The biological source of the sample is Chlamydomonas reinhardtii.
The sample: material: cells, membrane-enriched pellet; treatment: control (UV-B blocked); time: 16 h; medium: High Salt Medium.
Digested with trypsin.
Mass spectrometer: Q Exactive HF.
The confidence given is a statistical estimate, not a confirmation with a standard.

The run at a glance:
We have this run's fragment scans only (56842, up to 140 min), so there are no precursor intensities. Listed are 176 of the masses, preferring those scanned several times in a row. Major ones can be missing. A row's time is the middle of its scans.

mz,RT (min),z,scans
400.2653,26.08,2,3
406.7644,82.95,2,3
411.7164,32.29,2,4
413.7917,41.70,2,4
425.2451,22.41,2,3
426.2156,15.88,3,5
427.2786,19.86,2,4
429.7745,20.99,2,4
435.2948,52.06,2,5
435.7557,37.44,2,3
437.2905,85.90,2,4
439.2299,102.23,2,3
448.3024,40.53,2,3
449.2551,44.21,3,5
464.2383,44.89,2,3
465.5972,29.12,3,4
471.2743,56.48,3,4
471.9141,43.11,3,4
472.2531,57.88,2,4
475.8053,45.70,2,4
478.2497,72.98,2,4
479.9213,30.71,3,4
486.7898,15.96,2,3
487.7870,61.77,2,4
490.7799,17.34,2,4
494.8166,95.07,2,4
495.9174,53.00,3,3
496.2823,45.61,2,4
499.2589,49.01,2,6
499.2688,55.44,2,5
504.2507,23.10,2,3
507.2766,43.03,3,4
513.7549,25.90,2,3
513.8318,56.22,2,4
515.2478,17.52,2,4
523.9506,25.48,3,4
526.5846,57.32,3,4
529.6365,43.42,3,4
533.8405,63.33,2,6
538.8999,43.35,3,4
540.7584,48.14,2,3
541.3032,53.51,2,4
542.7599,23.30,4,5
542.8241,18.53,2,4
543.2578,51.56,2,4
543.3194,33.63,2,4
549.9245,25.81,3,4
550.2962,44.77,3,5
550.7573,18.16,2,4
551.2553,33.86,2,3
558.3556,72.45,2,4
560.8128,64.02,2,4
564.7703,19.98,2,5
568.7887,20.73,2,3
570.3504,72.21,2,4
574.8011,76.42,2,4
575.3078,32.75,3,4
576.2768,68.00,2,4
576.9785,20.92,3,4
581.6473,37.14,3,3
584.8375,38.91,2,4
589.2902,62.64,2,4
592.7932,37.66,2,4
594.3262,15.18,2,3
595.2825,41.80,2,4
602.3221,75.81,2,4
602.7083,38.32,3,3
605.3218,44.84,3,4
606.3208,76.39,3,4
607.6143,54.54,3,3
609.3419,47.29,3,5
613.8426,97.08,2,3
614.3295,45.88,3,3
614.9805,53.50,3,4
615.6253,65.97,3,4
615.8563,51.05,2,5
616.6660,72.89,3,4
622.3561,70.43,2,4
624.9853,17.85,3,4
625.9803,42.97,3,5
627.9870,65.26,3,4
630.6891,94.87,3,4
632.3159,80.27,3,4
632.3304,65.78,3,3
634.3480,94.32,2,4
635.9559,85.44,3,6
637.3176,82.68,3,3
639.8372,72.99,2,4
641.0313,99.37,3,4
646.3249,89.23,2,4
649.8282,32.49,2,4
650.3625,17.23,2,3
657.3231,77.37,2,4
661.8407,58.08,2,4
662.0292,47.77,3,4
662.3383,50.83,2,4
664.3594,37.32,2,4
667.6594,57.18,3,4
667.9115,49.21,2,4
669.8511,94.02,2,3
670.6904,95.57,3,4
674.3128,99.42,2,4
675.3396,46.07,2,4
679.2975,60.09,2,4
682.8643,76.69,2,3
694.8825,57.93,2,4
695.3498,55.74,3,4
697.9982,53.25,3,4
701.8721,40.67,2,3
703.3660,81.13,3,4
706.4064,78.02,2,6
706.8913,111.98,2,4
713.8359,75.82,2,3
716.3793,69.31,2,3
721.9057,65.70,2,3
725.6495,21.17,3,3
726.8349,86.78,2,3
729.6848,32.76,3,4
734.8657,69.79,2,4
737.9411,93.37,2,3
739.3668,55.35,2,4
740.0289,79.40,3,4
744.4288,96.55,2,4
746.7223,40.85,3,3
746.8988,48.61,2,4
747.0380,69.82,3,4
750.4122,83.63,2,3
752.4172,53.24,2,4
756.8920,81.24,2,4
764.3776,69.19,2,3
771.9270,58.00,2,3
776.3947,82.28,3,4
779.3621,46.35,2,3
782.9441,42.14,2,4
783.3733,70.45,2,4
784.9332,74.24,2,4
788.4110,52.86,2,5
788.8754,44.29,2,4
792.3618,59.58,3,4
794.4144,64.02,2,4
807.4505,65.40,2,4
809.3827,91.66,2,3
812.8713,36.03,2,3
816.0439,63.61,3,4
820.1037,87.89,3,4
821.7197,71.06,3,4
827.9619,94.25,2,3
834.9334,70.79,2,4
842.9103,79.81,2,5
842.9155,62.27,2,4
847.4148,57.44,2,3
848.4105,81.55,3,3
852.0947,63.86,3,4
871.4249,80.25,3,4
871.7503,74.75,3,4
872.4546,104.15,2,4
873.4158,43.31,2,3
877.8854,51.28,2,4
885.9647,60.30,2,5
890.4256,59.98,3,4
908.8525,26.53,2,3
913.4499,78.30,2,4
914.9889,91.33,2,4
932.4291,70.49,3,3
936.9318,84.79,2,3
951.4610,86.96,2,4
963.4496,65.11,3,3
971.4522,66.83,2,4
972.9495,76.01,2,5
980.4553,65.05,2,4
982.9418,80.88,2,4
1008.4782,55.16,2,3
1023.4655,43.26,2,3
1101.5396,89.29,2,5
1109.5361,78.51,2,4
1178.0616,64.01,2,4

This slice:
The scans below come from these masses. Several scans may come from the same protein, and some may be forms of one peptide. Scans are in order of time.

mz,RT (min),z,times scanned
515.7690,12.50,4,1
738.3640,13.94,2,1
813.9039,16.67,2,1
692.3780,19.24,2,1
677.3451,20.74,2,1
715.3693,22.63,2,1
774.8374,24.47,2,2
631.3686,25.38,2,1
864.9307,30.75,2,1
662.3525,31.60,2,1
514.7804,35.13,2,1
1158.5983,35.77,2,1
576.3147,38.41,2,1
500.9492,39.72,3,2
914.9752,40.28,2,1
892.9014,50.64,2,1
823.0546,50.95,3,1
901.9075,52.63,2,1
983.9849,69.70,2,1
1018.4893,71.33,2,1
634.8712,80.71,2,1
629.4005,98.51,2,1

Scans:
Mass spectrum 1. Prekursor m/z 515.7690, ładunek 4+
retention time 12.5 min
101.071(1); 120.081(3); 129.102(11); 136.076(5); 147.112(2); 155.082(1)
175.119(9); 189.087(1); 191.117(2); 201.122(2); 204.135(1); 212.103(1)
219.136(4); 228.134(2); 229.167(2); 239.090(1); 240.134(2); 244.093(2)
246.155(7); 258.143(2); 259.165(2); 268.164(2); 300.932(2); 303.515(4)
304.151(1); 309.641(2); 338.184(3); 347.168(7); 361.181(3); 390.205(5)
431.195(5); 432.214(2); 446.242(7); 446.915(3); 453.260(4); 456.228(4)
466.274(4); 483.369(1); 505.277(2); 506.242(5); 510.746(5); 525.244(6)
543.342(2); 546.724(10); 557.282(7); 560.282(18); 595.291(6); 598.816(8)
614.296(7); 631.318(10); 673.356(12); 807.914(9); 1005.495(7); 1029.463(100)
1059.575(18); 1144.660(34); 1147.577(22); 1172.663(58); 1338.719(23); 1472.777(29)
Leading candidate: STGRPLRHPGLPC(cam)ANVGDR, 99%
Source protein: Argonaute-like protein (CHLRE_16g689647v5, A0A2K3CW87)
Annotation: y1 at 175.119 | b2 at 189.087 | int(PGL) at 268.164 | y3 at 347.168 | y4 at 446.242 | b8(2+) at 453.260 | y5 at 560.282 | y6-NH3 at 614.296 | y6 at 631.318 | b15(2+) at 807.914 | b10 at 1059.575 | b11 at 1172.663

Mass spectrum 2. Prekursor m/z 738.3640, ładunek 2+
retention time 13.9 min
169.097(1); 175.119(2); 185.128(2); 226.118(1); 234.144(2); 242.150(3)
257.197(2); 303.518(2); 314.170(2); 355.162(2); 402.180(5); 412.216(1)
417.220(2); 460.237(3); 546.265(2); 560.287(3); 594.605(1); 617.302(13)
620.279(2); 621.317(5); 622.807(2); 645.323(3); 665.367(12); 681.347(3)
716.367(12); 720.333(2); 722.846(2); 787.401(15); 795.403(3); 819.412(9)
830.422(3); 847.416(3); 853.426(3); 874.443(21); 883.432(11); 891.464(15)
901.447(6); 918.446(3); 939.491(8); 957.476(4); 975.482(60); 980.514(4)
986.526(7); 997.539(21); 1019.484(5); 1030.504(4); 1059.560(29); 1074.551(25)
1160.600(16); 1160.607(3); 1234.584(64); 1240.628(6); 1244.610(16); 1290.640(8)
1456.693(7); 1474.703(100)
Leading candidate: LQC(cam)VTSAVAENQR, 99%
Source protein: VWFA domain-containing protein (CHLRE_09g401900v5, A0A2K3DCR6)
Annotation: y1 at 175.119 | b2 at 242.150 | b3 at 402.180 | y3 at 417.220 | y4 at 546.265 | y5 at 617.302 | y6 at 716.367 | y7 at 787.401 | y8 at 874.443 | y9-H2O at 957.476 | y9 at 975.482 | y10 at 1074.551 | y11 at 1234.584

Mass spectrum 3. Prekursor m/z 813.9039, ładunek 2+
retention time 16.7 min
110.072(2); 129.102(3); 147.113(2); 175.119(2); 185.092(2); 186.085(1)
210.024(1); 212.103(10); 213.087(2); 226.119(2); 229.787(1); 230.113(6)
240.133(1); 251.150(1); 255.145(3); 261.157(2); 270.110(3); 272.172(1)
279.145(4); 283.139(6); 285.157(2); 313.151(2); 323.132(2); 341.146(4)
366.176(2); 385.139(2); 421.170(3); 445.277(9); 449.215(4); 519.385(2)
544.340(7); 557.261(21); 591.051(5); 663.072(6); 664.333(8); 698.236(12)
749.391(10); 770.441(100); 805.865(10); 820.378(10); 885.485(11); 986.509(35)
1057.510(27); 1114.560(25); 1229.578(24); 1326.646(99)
Leading candidate: GATAPDGATDPEVGAGLK, 99%
Source protein: Uncharacterized protein (CHLRE_06g292400v5, A8JFN5)
Annotation: y1-H2O at 129.102 | y1 at 147.113 | int(PD-CO) at 185.092 | int(GAG) at 186.085 | b3-H2O at 212.103 | int(PD) at 213.087 | b3 at 230.113 | b4-H2O at 283.139 | int(VGAG) at 285.157 | int(APDG) at 341.146 | y5 at 445.277 | y6 at 544.340 | y8 at 770.441 | y9 at 885.485 | y10 at 986.509 | y12 at 1114.560 | y13 at 1229.578 | y14 at 1326.646

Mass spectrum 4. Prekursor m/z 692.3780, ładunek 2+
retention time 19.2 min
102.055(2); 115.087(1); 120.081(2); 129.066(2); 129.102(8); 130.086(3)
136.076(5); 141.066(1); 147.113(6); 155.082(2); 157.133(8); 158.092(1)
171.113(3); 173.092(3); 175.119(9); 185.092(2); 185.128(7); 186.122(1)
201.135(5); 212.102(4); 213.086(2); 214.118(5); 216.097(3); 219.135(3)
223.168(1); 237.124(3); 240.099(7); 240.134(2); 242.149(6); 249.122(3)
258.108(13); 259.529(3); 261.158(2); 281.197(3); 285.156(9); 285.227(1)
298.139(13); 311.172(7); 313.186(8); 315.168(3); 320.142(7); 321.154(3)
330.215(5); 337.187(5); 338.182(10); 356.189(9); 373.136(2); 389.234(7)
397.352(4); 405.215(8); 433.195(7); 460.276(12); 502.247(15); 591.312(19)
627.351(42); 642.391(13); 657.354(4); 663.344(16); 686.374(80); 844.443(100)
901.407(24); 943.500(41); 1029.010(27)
Leading candidate: ALQQVGTPEALEK, 99%
Source protein: Uncharacterized protein (CHLRE_13g586200v5, A8HUJ5)
Annotation: E immonium at 102.055 | y1-H2O at 129.102 | y1-NH3 at 130.086 | y1 at 147.113 | a2 at 157.133 | b2 at 185.128 | int(LQ) at 242.149 | int(QVG) at 285.156 | int(PEA) at 298.139 | b3 at 313.186 | y3 at 389.234 | y4 at 460.276 | y11-H2O(2+) at 591.312 | y6 at 686.374 | y8 at 844.443 | y9 at 943.500

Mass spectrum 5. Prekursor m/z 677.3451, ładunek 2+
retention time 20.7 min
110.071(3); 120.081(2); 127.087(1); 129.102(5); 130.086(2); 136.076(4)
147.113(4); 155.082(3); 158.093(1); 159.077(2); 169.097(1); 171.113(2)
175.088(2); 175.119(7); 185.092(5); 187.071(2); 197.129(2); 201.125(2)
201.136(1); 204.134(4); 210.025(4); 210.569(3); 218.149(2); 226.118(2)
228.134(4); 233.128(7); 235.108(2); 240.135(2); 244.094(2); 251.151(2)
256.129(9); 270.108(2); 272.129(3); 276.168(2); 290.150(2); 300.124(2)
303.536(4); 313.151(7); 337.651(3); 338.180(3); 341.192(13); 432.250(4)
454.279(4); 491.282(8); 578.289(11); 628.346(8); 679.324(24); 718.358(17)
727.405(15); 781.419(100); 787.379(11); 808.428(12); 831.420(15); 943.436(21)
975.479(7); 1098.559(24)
Leading candidate: (fo)-VGAGPYPTEIHGK, 85% or something else, 15%
Source protein: Adenylosuccinate synthetase, chloroplastic (PURA, A8IW34)
Annotation: H immonium at 110.071 | int(GP-CO) at 127.087 | y1-H2O at 129.102 | y1-NH3 at 130.086 | Y immonium at 136.076 | y1 at 147.113 | int(GP) at 155.082 | b2 at 185.092 | y2 at 204.134 | int(AGP) at 226.118 | a3 at 228.134 | int(IH) at 251.151 | b3 at 256.129 | b4 at 313.151 | y3 at 341.192 | y4 at 454.279 | int(PTEIH) at 578.289 | y7 at 781.419 | y10 at 1098.559

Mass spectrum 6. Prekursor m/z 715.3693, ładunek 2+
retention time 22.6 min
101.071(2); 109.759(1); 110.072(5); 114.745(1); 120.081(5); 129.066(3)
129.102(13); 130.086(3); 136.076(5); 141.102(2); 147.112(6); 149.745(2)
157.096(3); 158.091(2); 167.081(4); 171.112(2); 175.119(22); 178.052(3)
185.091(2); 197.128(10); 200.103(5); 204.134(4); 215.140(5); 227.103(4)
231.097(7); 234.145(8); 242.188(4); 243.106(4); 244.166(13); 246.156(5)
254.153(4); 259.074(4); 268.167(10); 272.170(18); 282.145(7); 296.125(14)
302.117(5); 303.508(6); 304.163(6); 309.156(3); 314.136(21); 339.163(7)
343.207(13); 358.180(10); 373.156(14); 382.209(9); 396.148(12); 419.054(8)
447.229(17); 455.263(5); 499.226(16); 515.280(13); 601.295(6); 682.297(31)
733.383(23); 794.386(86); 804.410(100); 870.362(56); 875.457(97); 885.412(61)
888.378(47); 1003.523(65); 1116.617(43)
Leading candidate: PSELQAAATSVEAR, 99%
Source protein: Mitochondrial NADH:ubiquinone oxidoreductase 16 kDa subunit (CHLRE_08g378050v5, Q6QAY0)
Annotation: Q immonium at 101.071 | a2 at 157.096 | y1-NH3 at 158.091 | b2-H2O at 167.081 | y1 at 175.119 | b2 at 185.091 | int(QA) at 200.103 | y2 at 246.156 | b3-H2O at 296.125 | b3 at 314.136 | y7 at 733.383 | y8 at 804.410 | y9 at 875.457 | y10 at 1003.523 | y11 at 1116.617

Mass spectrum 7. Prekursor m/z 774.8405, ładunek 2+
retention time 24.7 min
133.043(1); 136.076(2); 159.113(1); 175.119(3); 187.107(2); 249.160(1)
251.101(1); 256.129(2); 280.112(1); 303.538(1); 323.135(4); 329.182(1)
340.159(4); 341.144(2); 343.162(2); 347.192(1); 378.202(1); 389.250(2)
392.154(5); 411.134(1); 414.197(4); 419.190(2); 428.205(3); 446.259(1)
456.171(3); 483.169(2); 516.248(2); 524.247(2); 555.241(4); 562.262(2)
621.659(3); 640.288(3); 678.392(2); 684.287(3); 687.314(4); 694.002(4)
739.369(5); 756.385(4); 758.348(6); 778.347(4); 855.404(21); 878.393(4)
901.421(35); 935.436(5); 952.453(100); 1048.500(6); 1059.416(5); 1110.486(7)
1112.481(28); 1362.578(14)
Leading candidate: SVSYC(cam)PPAYYADR, 99%
Source protein: Argonaute-like protein (CHLRE_16g689647v5, A0A2K3CW87)
Annotation: C(cam) immonium at 133.043 | Y immonium at 136.076 | a2 at 159.113 | y1 at 175.119 | b2 at 187.107 | int(SY) at 251.101 | b3-H2O at 256.129 | int(SYC(cam)) at 411.134 | b4-H2O at 419.190 | y7(2+) at 428.205 | y4 at 524.247 | y5 at 687.314 | y6 at 758.348 | y7 at 855.404 | y8-NH3 at 935.436 | y8 at 952.453 | y9 at 1112.481 | y11 at 1362.578

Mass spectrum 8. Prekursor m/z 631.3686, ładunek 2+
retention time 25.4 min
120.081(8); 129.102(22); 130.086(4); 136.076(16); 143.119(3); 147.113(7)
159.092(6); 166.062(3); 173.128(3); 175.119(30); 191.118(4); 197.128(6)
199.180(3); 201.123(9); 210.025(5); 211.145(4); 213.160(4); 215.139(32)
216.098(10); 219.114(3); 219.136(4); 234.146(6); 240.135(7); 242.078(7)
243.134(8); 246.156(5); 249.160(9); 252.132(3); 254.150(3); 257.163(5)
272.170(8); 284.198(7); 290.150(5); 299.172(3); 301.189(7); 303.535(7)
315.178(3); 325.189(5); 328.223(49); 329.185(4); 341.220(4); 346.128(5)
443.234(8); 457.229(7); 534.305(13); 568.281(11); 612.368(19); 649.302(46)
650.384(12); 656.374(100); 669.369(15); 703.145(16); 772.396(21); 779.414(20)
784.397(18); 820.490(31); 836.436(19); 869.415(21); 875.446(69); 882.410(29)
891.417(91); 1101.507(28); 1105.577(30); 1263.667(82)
Leading candidate: TNIIAVIHQPR, 45% or something else, 55%
Source protein: ABC transporter domain-containing protein (CHLRE_05g241350v5, A0A2K3DT81), if the peptide is right
Annotation: y1 at 175.119 | b2 at 216.098 | y2 at 272.170 | a3 at 301.189 | b3 at 329.185 | b6 at 612.368 | y5 at 650.384 | y7 at 820.490

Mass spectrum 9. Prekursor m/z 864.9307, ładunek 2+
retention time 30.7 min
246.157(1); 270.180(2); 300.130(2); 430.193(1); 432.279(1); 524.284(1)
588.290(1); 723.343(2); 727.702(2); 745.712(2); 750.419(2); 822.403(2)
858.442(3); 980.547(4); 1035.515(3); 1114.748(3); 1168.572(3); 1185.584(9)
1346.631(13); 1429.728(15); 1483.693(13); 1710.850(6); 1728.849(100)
Leading candidate: (fo)-RDPSELQAAATSVEAR, 35% or something else, 65%
Source protein: Mitochondrial NADH:ubiquinone oxidoreductase 16 kDa subunit (CHLRE_08g378050v5, Q6QAY0), if the peptide is right
Annotation: y2 at 246.157 | b2 at 300.130 | y9-NH3 at 858.442 | b11 at 1168.572 | y14 at 1429.728 | b14 at 1483.693 | precursor at 1728.849

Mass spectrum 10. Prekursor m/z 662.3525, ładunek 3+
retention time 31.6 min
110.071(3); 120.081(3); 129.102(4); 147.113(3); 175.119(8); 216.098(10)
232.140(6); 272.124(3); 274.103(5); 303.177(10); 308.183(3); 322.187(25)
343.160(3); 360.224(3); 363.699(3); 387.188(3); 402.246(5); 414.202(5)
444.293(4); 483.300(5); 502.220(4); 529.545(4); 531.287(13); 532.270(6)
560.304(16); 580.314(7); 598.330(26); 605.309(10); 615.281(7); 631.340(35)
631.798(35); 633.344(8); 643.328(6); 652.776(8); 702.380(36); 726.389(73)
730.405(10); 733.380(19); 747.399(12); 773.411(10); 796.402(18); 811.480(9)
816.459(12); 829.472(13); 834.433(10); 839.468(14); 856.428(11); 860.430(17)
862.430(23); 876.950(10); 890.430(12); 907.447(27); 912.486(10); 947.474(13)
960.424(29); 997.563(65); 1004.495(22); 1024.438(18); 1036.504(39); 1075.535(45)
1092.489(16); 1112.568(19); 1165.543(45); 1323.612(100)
Leading candidate: RVINDQLAAGSSLEEVAGR, 99%
Source protein: Uncharacterized protein (CHLRE_07g319300v5, A0A2K3DIY0)
Annotation: b2-NH3(2+) at 120.081 | y1 at 175.119 | int(AGS) at 216.098 | y2 at 232.140 | y3 at 303.177 | int(IND) at 343.160 | b6(2+) at 363.699 | y4 at 402.246 | b4 at 483.300 | y5 at 531.287 | b5-H2O at 580.314 | b5 at 598.330 | b6 at 726.389 | y7 at 773.411 | a7 at 811.480 | b7 at 839.468 | y17-H2O(2+) at 856.428 | y9 at 947.474 | y10 at 1004.495 | y11 at 1075.535

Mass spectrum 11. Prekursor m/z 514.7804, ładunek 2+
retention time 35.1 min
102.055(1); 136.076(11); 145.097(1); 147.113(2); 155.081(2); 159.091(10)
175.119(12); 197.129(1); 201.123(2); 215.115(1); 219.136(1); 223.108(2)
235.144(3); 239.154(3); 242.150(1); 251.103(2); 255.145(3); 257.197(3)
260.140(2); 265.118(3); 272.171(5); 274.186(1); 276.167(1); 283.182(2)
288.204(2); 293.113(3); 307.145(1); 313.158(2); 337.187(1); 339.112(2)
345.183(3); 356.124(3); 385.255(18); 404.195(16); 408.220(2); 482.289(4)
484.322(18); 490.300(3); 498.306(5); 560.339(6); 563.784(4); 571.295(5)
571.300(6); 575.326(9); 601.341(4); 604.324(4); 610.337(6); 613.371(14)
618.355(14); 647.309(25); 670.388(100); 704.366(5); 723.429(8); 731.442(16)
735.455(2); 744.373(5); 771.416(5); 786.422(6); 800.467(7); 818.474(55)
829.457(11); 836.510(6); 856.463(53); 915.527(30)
Leading candidate: ATWGEVLPR, 99%
Source protein: NAR1.5 (Q6IYG3)
Annotation: E immonium at 102.055 | a2 at 145.097 | b2-H2O at 155.081 | W immonium at 159.091 | y1 at 175.119 | y2-NH3 at 255.145 | y2 at 272.171 | y3 at 385.255 | y4 at 484.322 | y5 at 613.371 | y6 at 670.388 | y7 at 856.463
Likely also present: LPSIQTLTR, charge 2, m/z 514.81; its peaks: y2 at 276.167 | y4 at 490.300 | y5 at 618.355 | y6 at 731.442 | y7 at 818.474 | y8 at 915.527

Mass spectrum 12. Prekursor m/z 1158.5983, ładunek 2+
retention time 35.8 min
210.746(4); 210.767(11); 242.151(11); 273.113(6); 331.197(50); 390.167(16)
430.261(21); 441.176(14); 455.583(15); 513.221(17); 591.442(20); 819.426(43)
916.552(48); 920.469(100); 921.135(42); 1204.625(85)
Leading candidate: VAAVGGGTGEALQAGGVTPEYVPSK selected as M+1, 90%
Source protein: Uroporphyrinogen-III synthase (CHLRE_09g409100v5, A0A2K3DFI1)
Annotation: b3 at 242.151 | y3 at 331.197 | int(PEY) at 390.167 | y4 at 430.261 | y7 at 819.426 | y8 at 920.469 | y12 at 1204.625

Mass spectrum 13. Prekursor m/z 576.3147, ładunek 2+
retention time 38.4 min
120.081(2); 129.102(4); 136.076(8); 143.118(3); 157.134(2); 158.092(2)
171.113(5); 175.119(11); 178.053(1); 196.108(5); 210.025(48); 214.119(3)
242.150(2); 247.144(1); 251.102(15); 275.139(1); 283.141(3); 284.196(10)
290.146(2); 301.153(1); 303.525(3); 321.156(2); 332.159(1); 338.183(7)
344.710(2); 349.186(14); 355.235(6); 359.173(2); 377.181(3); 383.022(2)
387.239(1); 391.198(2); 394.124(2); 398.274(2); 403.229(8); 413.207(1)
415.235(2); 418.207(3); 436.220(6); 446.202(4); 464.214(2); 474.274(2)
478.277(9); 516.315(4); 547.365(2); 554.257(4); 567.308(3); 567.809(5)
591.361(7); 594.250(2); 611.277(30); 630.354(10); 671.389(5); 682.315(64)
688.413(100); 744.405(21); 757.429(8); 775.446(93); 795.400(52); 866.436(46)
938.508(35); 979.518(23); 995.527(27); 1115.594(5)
Leading candidate: RVLRYSSDR, 75% or something else, 25%
Source protein: 3'-5' exonuclease domain-containing protein (CHLRE_03g152400v5, A0A2K3DVS2), if the peptide is right
Annotation: Y immonium at 136.076 | y1-NH3 at 158.092 | y1 at 175.119 | y2 at 290.146 | b5(2+) at 344.710 | y3-H2O at 359.173 | y3 at 377.181 | y4-H2O at 446.202 | y4 at 464.214 | precursor-H2O(2+) at 567.308 | precursor-NH3(2+) at 567.809 | b5-NH3 at 671.389 | b5 at 688.413 | b6 at 775.446 | y8 at 995.527

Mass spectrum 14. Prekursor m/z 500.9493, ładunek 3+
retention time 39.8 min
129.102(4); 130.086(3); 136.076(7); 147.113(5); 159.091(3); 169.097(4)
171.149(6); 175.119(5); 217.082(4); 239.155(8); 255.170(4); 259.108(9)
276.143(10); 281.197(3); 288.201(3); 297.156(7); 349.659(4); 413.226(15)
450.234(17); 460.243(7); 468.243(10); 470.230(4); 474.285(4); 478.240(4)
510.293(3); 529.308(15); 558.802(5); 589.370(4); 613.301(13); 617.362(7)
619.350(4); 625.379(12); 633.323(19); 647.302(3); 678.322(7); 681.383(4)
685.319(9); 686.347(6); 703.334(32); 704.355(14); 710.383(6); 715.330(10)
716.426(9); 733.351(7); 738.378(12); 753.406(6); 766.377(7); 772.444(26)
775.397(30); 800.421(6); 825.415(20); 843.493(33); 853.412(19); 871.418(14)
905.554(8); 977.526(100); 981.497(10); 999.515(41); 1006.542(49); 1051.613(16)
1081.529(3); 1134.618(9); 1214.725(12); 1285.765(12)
Leading candidate: VVPAQYAFVIHTR, 99%
Source protein: Uncharacterized protein (CHLRE_07g319300v5, A0A2K3DIY0)
Annotation: Y immonium at 136.076 | a2 at 171.149 | y1 at 175.119 | int(PAQ) at 297.156 | y3 at 413.226 | y9-H2O(2+) at 558.802 | y5 at 625.379 | int(PAQYAF) at 678.322 | y6 at 772.444 | y7 at 843.493 | y8 at 1006.542 | y9 at 1134.618

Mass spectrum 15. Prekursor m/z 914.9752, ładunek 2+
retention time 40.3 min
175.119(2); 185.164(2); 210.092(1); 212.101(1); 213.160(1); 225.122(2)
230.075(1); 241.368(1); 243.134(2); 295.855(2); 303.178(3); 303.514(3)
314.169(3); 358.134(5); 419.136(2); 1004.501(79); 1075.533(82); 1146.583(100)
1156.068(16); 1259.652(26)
Compared with scan 10, the neutral mass is about 156.10 Da lighter. Shared peaks include scan 10's y1, y3, y10 and y11.
Leading candidate: VINDQLAAGSSLEEVAGR, 90%
Source protein: Uncharacterized protein (CHLRE_07g319300v5, A0A2K3DIY0)
Annotation: y1 at 175.119 | a2 at 185.164 | b2 at 213.160 | int(LE-H2O) at 225.122 | int(ND) at 230.075 | int(LE) at 243.134 | y3 at 303.178 | int(NDQ) at 358.134 | y10 at 1004.501 | y11 at 1075.533 | y12 at 1146.583 | y13 at 1259.652

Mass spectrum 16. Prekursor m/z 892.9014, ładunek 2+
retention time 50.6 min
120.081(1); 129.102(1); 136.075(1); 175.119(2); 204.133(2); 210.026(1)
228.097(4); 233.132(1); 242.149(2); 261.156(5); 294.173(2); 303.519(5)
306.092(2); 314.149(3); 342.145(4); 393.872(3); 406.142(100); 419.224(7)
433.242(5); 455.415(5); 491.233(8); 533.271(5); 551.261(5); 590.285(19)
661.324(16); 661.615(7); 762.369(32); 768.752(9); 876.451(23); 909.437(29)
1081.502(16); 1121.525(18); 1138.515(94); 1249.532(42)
Leading candidate: (pyro)-QFM(ox)IQGGDFTAGNGTGGK, 99%
Source protein: Peptidyl-prolyl cis-trans isomerase (CHLRE_12g495951v5, A8JDL5)
Annotation: F immonium at 120.081 | y1-H2O at 129.102 | y2 at 204.133 | int(IQ) at 242.149 | y3 at 261.156 | b3-CH4SO at 342.145 | b3 at 406.142 | y5 at 419.224 | y6 at 533.271 | y7 at 590.285 | y8 at 661.324 | y9 at 762.369 | y10 at 909.437 | y12 at 1081.502 | y13 at 1138.515 | y14-NH3 at 1249.532

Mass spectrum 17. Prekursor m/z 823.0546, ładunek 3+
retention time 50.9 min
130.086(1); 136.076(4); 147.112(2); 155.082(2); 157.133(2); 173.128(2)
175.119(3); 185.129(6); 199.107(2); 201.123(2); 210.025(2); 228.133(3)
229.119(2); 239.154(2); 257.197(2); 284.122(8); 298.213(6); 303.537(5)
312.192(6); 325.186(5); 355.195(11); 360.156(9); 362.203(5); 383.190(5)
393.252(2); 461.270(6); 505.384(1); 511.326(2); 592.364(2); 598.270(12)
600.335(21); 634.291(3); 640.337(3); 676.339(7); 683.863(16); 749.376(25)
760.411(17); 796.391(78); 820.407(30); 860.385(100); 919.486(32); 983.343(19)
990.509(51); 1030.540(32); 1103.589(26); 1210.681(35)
Leading candidate: AC(cam)EQTDYNPGEVIAVANSSVTNK, 90%
Source protein: cGMP-dependent protein kinase (CPKG1, Q695H0)
Annotation: y1-NH3 at 130.086 | Y immonium at 136.076 | y1 at 147.112 | int(PGE) at 284.122 | y3 at 362.203 | int(PGEV) at 383.190 | y4 at 461.270 | y7 at 749.376 | y8 at 820.407 | y9 at 919.486 | y10 at 990.509 | y11 at 1103.589

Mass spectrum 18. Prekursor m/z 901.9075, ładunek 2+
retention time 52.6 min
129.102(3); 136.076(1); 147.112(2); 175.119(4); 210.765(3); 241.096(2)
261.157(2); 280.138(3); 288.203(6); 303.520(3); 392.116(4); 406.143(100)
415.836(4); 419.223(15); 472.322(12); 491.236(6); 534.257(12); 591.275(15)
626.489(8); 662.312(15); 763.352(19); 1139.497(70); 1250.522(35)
Leading candidate: QFM(ox)IQGGDFTAGN(deam)GTGGK, 90%
Source protein: Peptidyl-prolyl cis-trans isomerase (CHLRE_12g495951v5, A8JDL5)
Annotation: y1-H2O at 129.102 | y1 at 147.112 | y3 at 261.157 | b3-NH3 at 406.143 | y5 at 419.223 | y6 at 534.257 | y7 at 591.275 | y8 at 662.312 | y9 at 763.352 | y13 at 1139.497 | y14-NH3 at 1250.522

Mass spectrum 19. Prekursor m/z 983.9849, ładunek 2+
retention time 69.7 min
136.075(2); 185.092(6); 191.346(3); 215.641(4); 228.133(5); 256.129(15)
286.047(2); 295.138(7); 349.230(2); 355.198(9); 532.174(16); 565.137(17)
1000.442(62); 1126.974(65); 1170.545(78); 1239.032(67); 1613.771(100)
Leading candidate: (ac)-AAAVGSNALGIDANNFYTR, 90%
Source protein: Uncharacterized protein (CHLRE_03g176050v5, A0A2K3DXE1)
Annotation: Y immonium at 136.075 | b2 at 185.092 | a3 at 228.133 | b3 at 256.129 | b4 at 355.198 | y8 at 1000.442 | y10 at 1170.545

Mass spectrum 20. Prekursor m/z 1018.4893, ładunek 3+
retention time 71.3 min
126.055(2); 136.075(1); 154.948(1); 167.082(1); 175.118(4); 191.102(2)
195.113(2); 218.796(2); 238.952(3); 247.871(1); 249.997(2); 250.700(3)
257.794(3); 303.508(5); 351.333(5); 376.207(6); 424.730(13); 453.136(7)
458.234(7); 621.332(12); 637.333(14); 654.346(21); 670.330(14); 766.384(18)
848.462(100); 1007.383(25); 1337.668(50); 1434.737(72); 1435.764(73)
Leading candidate: VRNPLDTSNFDNFDNVDLEPPPVPADR, 60% or something else, 40%
Source protein: cGMP-dependent protein kinase (CPKG1, Q695H0), if the peptide is right
Annotation: y1 at 175.118 | y7(2+) at 376.207 | y8(2+) at 424.730 | y4 at 458.234 | y6-NH3 at 637.333 | y6 at 654.346 | y8 at 848.462

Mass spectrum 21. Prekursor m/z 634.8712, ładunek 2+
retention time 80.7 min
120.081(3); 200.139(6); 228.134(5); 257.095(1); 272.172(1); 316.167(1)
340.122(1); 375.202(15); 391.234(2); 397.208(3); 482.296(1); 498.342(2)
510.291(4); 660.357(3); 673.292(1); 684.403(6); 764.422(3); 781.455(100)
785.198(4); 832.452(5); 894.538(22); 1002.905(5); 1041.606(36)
Leading candidate: NLFLPGELLPR, 99%
Source protein: Argonaute-like protein (CHLRE_16g689647v5, A0A2K3CW87)
Annotation: F immonium at 120.081 | a2 at 200.139 | b2 at 228.134 | y2 at 272.172 | b3 at 375.202 | y7(2+) at 391.234 | int(LPGE) at 397.208 | y4 at 498.342 | int(PGELL) at 510.291 | y6 at 684.403 | y7-NH3 at 764.422 | y7 at 781.455 | y8 at 894.538 | y9 at 1041.606

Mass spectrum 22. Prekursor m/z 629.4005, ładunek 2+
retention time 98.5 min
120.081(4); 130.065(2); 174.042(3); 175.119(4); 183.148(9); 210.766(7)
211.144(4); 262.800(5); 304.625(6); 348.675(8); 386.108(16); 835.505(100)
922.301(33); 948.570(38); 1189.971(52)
Leading candidate: LVPITFVSLLR, 90%
Source protein: WW domain-containing protein (CHLRE_01g009300v5, A0A2K3E5C9)
Annotation: F immonium at 120.081 | y1 at 175.119 | int(PI-CO) at 183.148 | int(PI) at 211.144 | y7 at 835.505 | y8 at 948.570

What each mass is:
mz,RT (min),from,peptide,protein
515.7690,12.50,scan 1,STGRPLRHPGLPC(cam)ANVGDR,Argonaute-like protein (A0A2K3CW87)
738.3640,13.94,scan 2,LQC(cam)VTSAVAENQR,VWFA domain-containing protein (A0A2K3DCR6)
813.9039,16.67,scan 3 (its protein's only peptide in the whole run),GATAPDGATDPEVGAGLK,Uncharacterized protein (A8JFN5) (rests on one peptide)
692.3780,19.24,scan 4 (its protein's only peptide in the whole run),ALQQVGTPEALEK,Uncharacterized protein (A8HUJ5) (rests on one peptide)
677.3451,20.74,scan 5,(fo)-VGAGPYPTEIHGK,PURA
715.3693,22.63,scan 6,PSELQAAATSVEAR,Mitochondrial NADH:ubiquinone oxidoreductase 16 kDa subunit (Q6QAY0)
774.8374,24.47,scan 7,SVSYC(cam)PPAYYADR,Argonaute-like protein (A0A2K3CW87)
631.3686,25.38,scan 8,TNIIAVIHQPR (only a guess),"ABC transporter domain-containing protein (A0A2K3DT81), if the peptide is right"
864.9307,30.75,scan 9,(fo)-RDPSELQAAATSVEAR (only a guess),"Mitochondrial NADH:ubiquinone oxidoreductase 16 kDa subunit (Q6QAY0), if the peptide is right"
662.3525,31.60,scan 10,RVINDQLAAGSSLEEVAGR,Uncharacterized protein (A0A2K3DIY0)
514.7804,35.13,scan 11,ATWGEVLPR,NAR1.5 (Q6IYG3)
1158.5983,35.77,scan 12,VAAVGGGTGEALQAGGVTPEYVPSK selected as M+1,Uroporphyrinogen-III synthase (A0A2K3DFI1)
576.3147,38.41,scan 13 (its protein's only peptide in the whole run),RVLRYSSDR (uncertain),"3'-5' exonuclease domain-containing protein (A0A2K3DVS2), if the peptide is right (rests on one peptide)"
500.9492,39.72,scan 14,VVPAQYAFVIHTR,Uncharacterized protein (A0A2K3DIY0)
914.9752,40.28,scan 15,VINDQLAAGSSLEEVAGR,Uncharacterized protein (A0A2K3DIY0)
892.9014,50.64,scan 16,(pyro)-QFM(ox)IQGGDFTAGNGTGGK,Peptidyl-prolyl cis-trans isomerase (A8JDL5)
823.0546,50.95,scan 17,AC(cam)EQTDYNPGEVIAVANSSVTNK,CPKG1
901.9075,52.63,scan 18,QFM(ox)IQGGDFTAGN(deam)GTGGK,Peptidyl-prolyl cis-trans isomerase (A8JDL5)
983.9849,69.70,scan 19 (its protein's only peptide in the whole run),(ac)-AAAVGSNALGIDANNFYTR,Uncharacterized protein (A0A2K3DXE1) (rests on one peptide)
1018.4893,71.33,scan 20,VRNPLDTSNFDNFDNVDLEPPPVPADR (uncertain),"CPKG1, if the peptide is right"
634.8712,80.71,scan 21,NLFLPGELLPR,Argonaute-like protein (A0A2K3CW87)
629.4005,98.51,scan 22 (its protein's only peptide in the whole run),LVPITFVSLLR,WW domain-containing protein (A0A2K3E5C9) (rests on one peptide)

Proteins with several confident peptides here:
- Scans 1, 7 and 21: 3 peptides of Argonaute-like protein (CHLRE_16g689647v5, A0A2K3CW87). These scans cover residues 246-256, 463-481 and 984-996 of its 1053 residues.
- Scans 10, 14 and 15: 3 peptides of Uncharacterized protein (CHLRE_07g319300v5, A0A2K3DIY0). These scans cover residues 344-362 and 1356-1368 of its 1522 residues.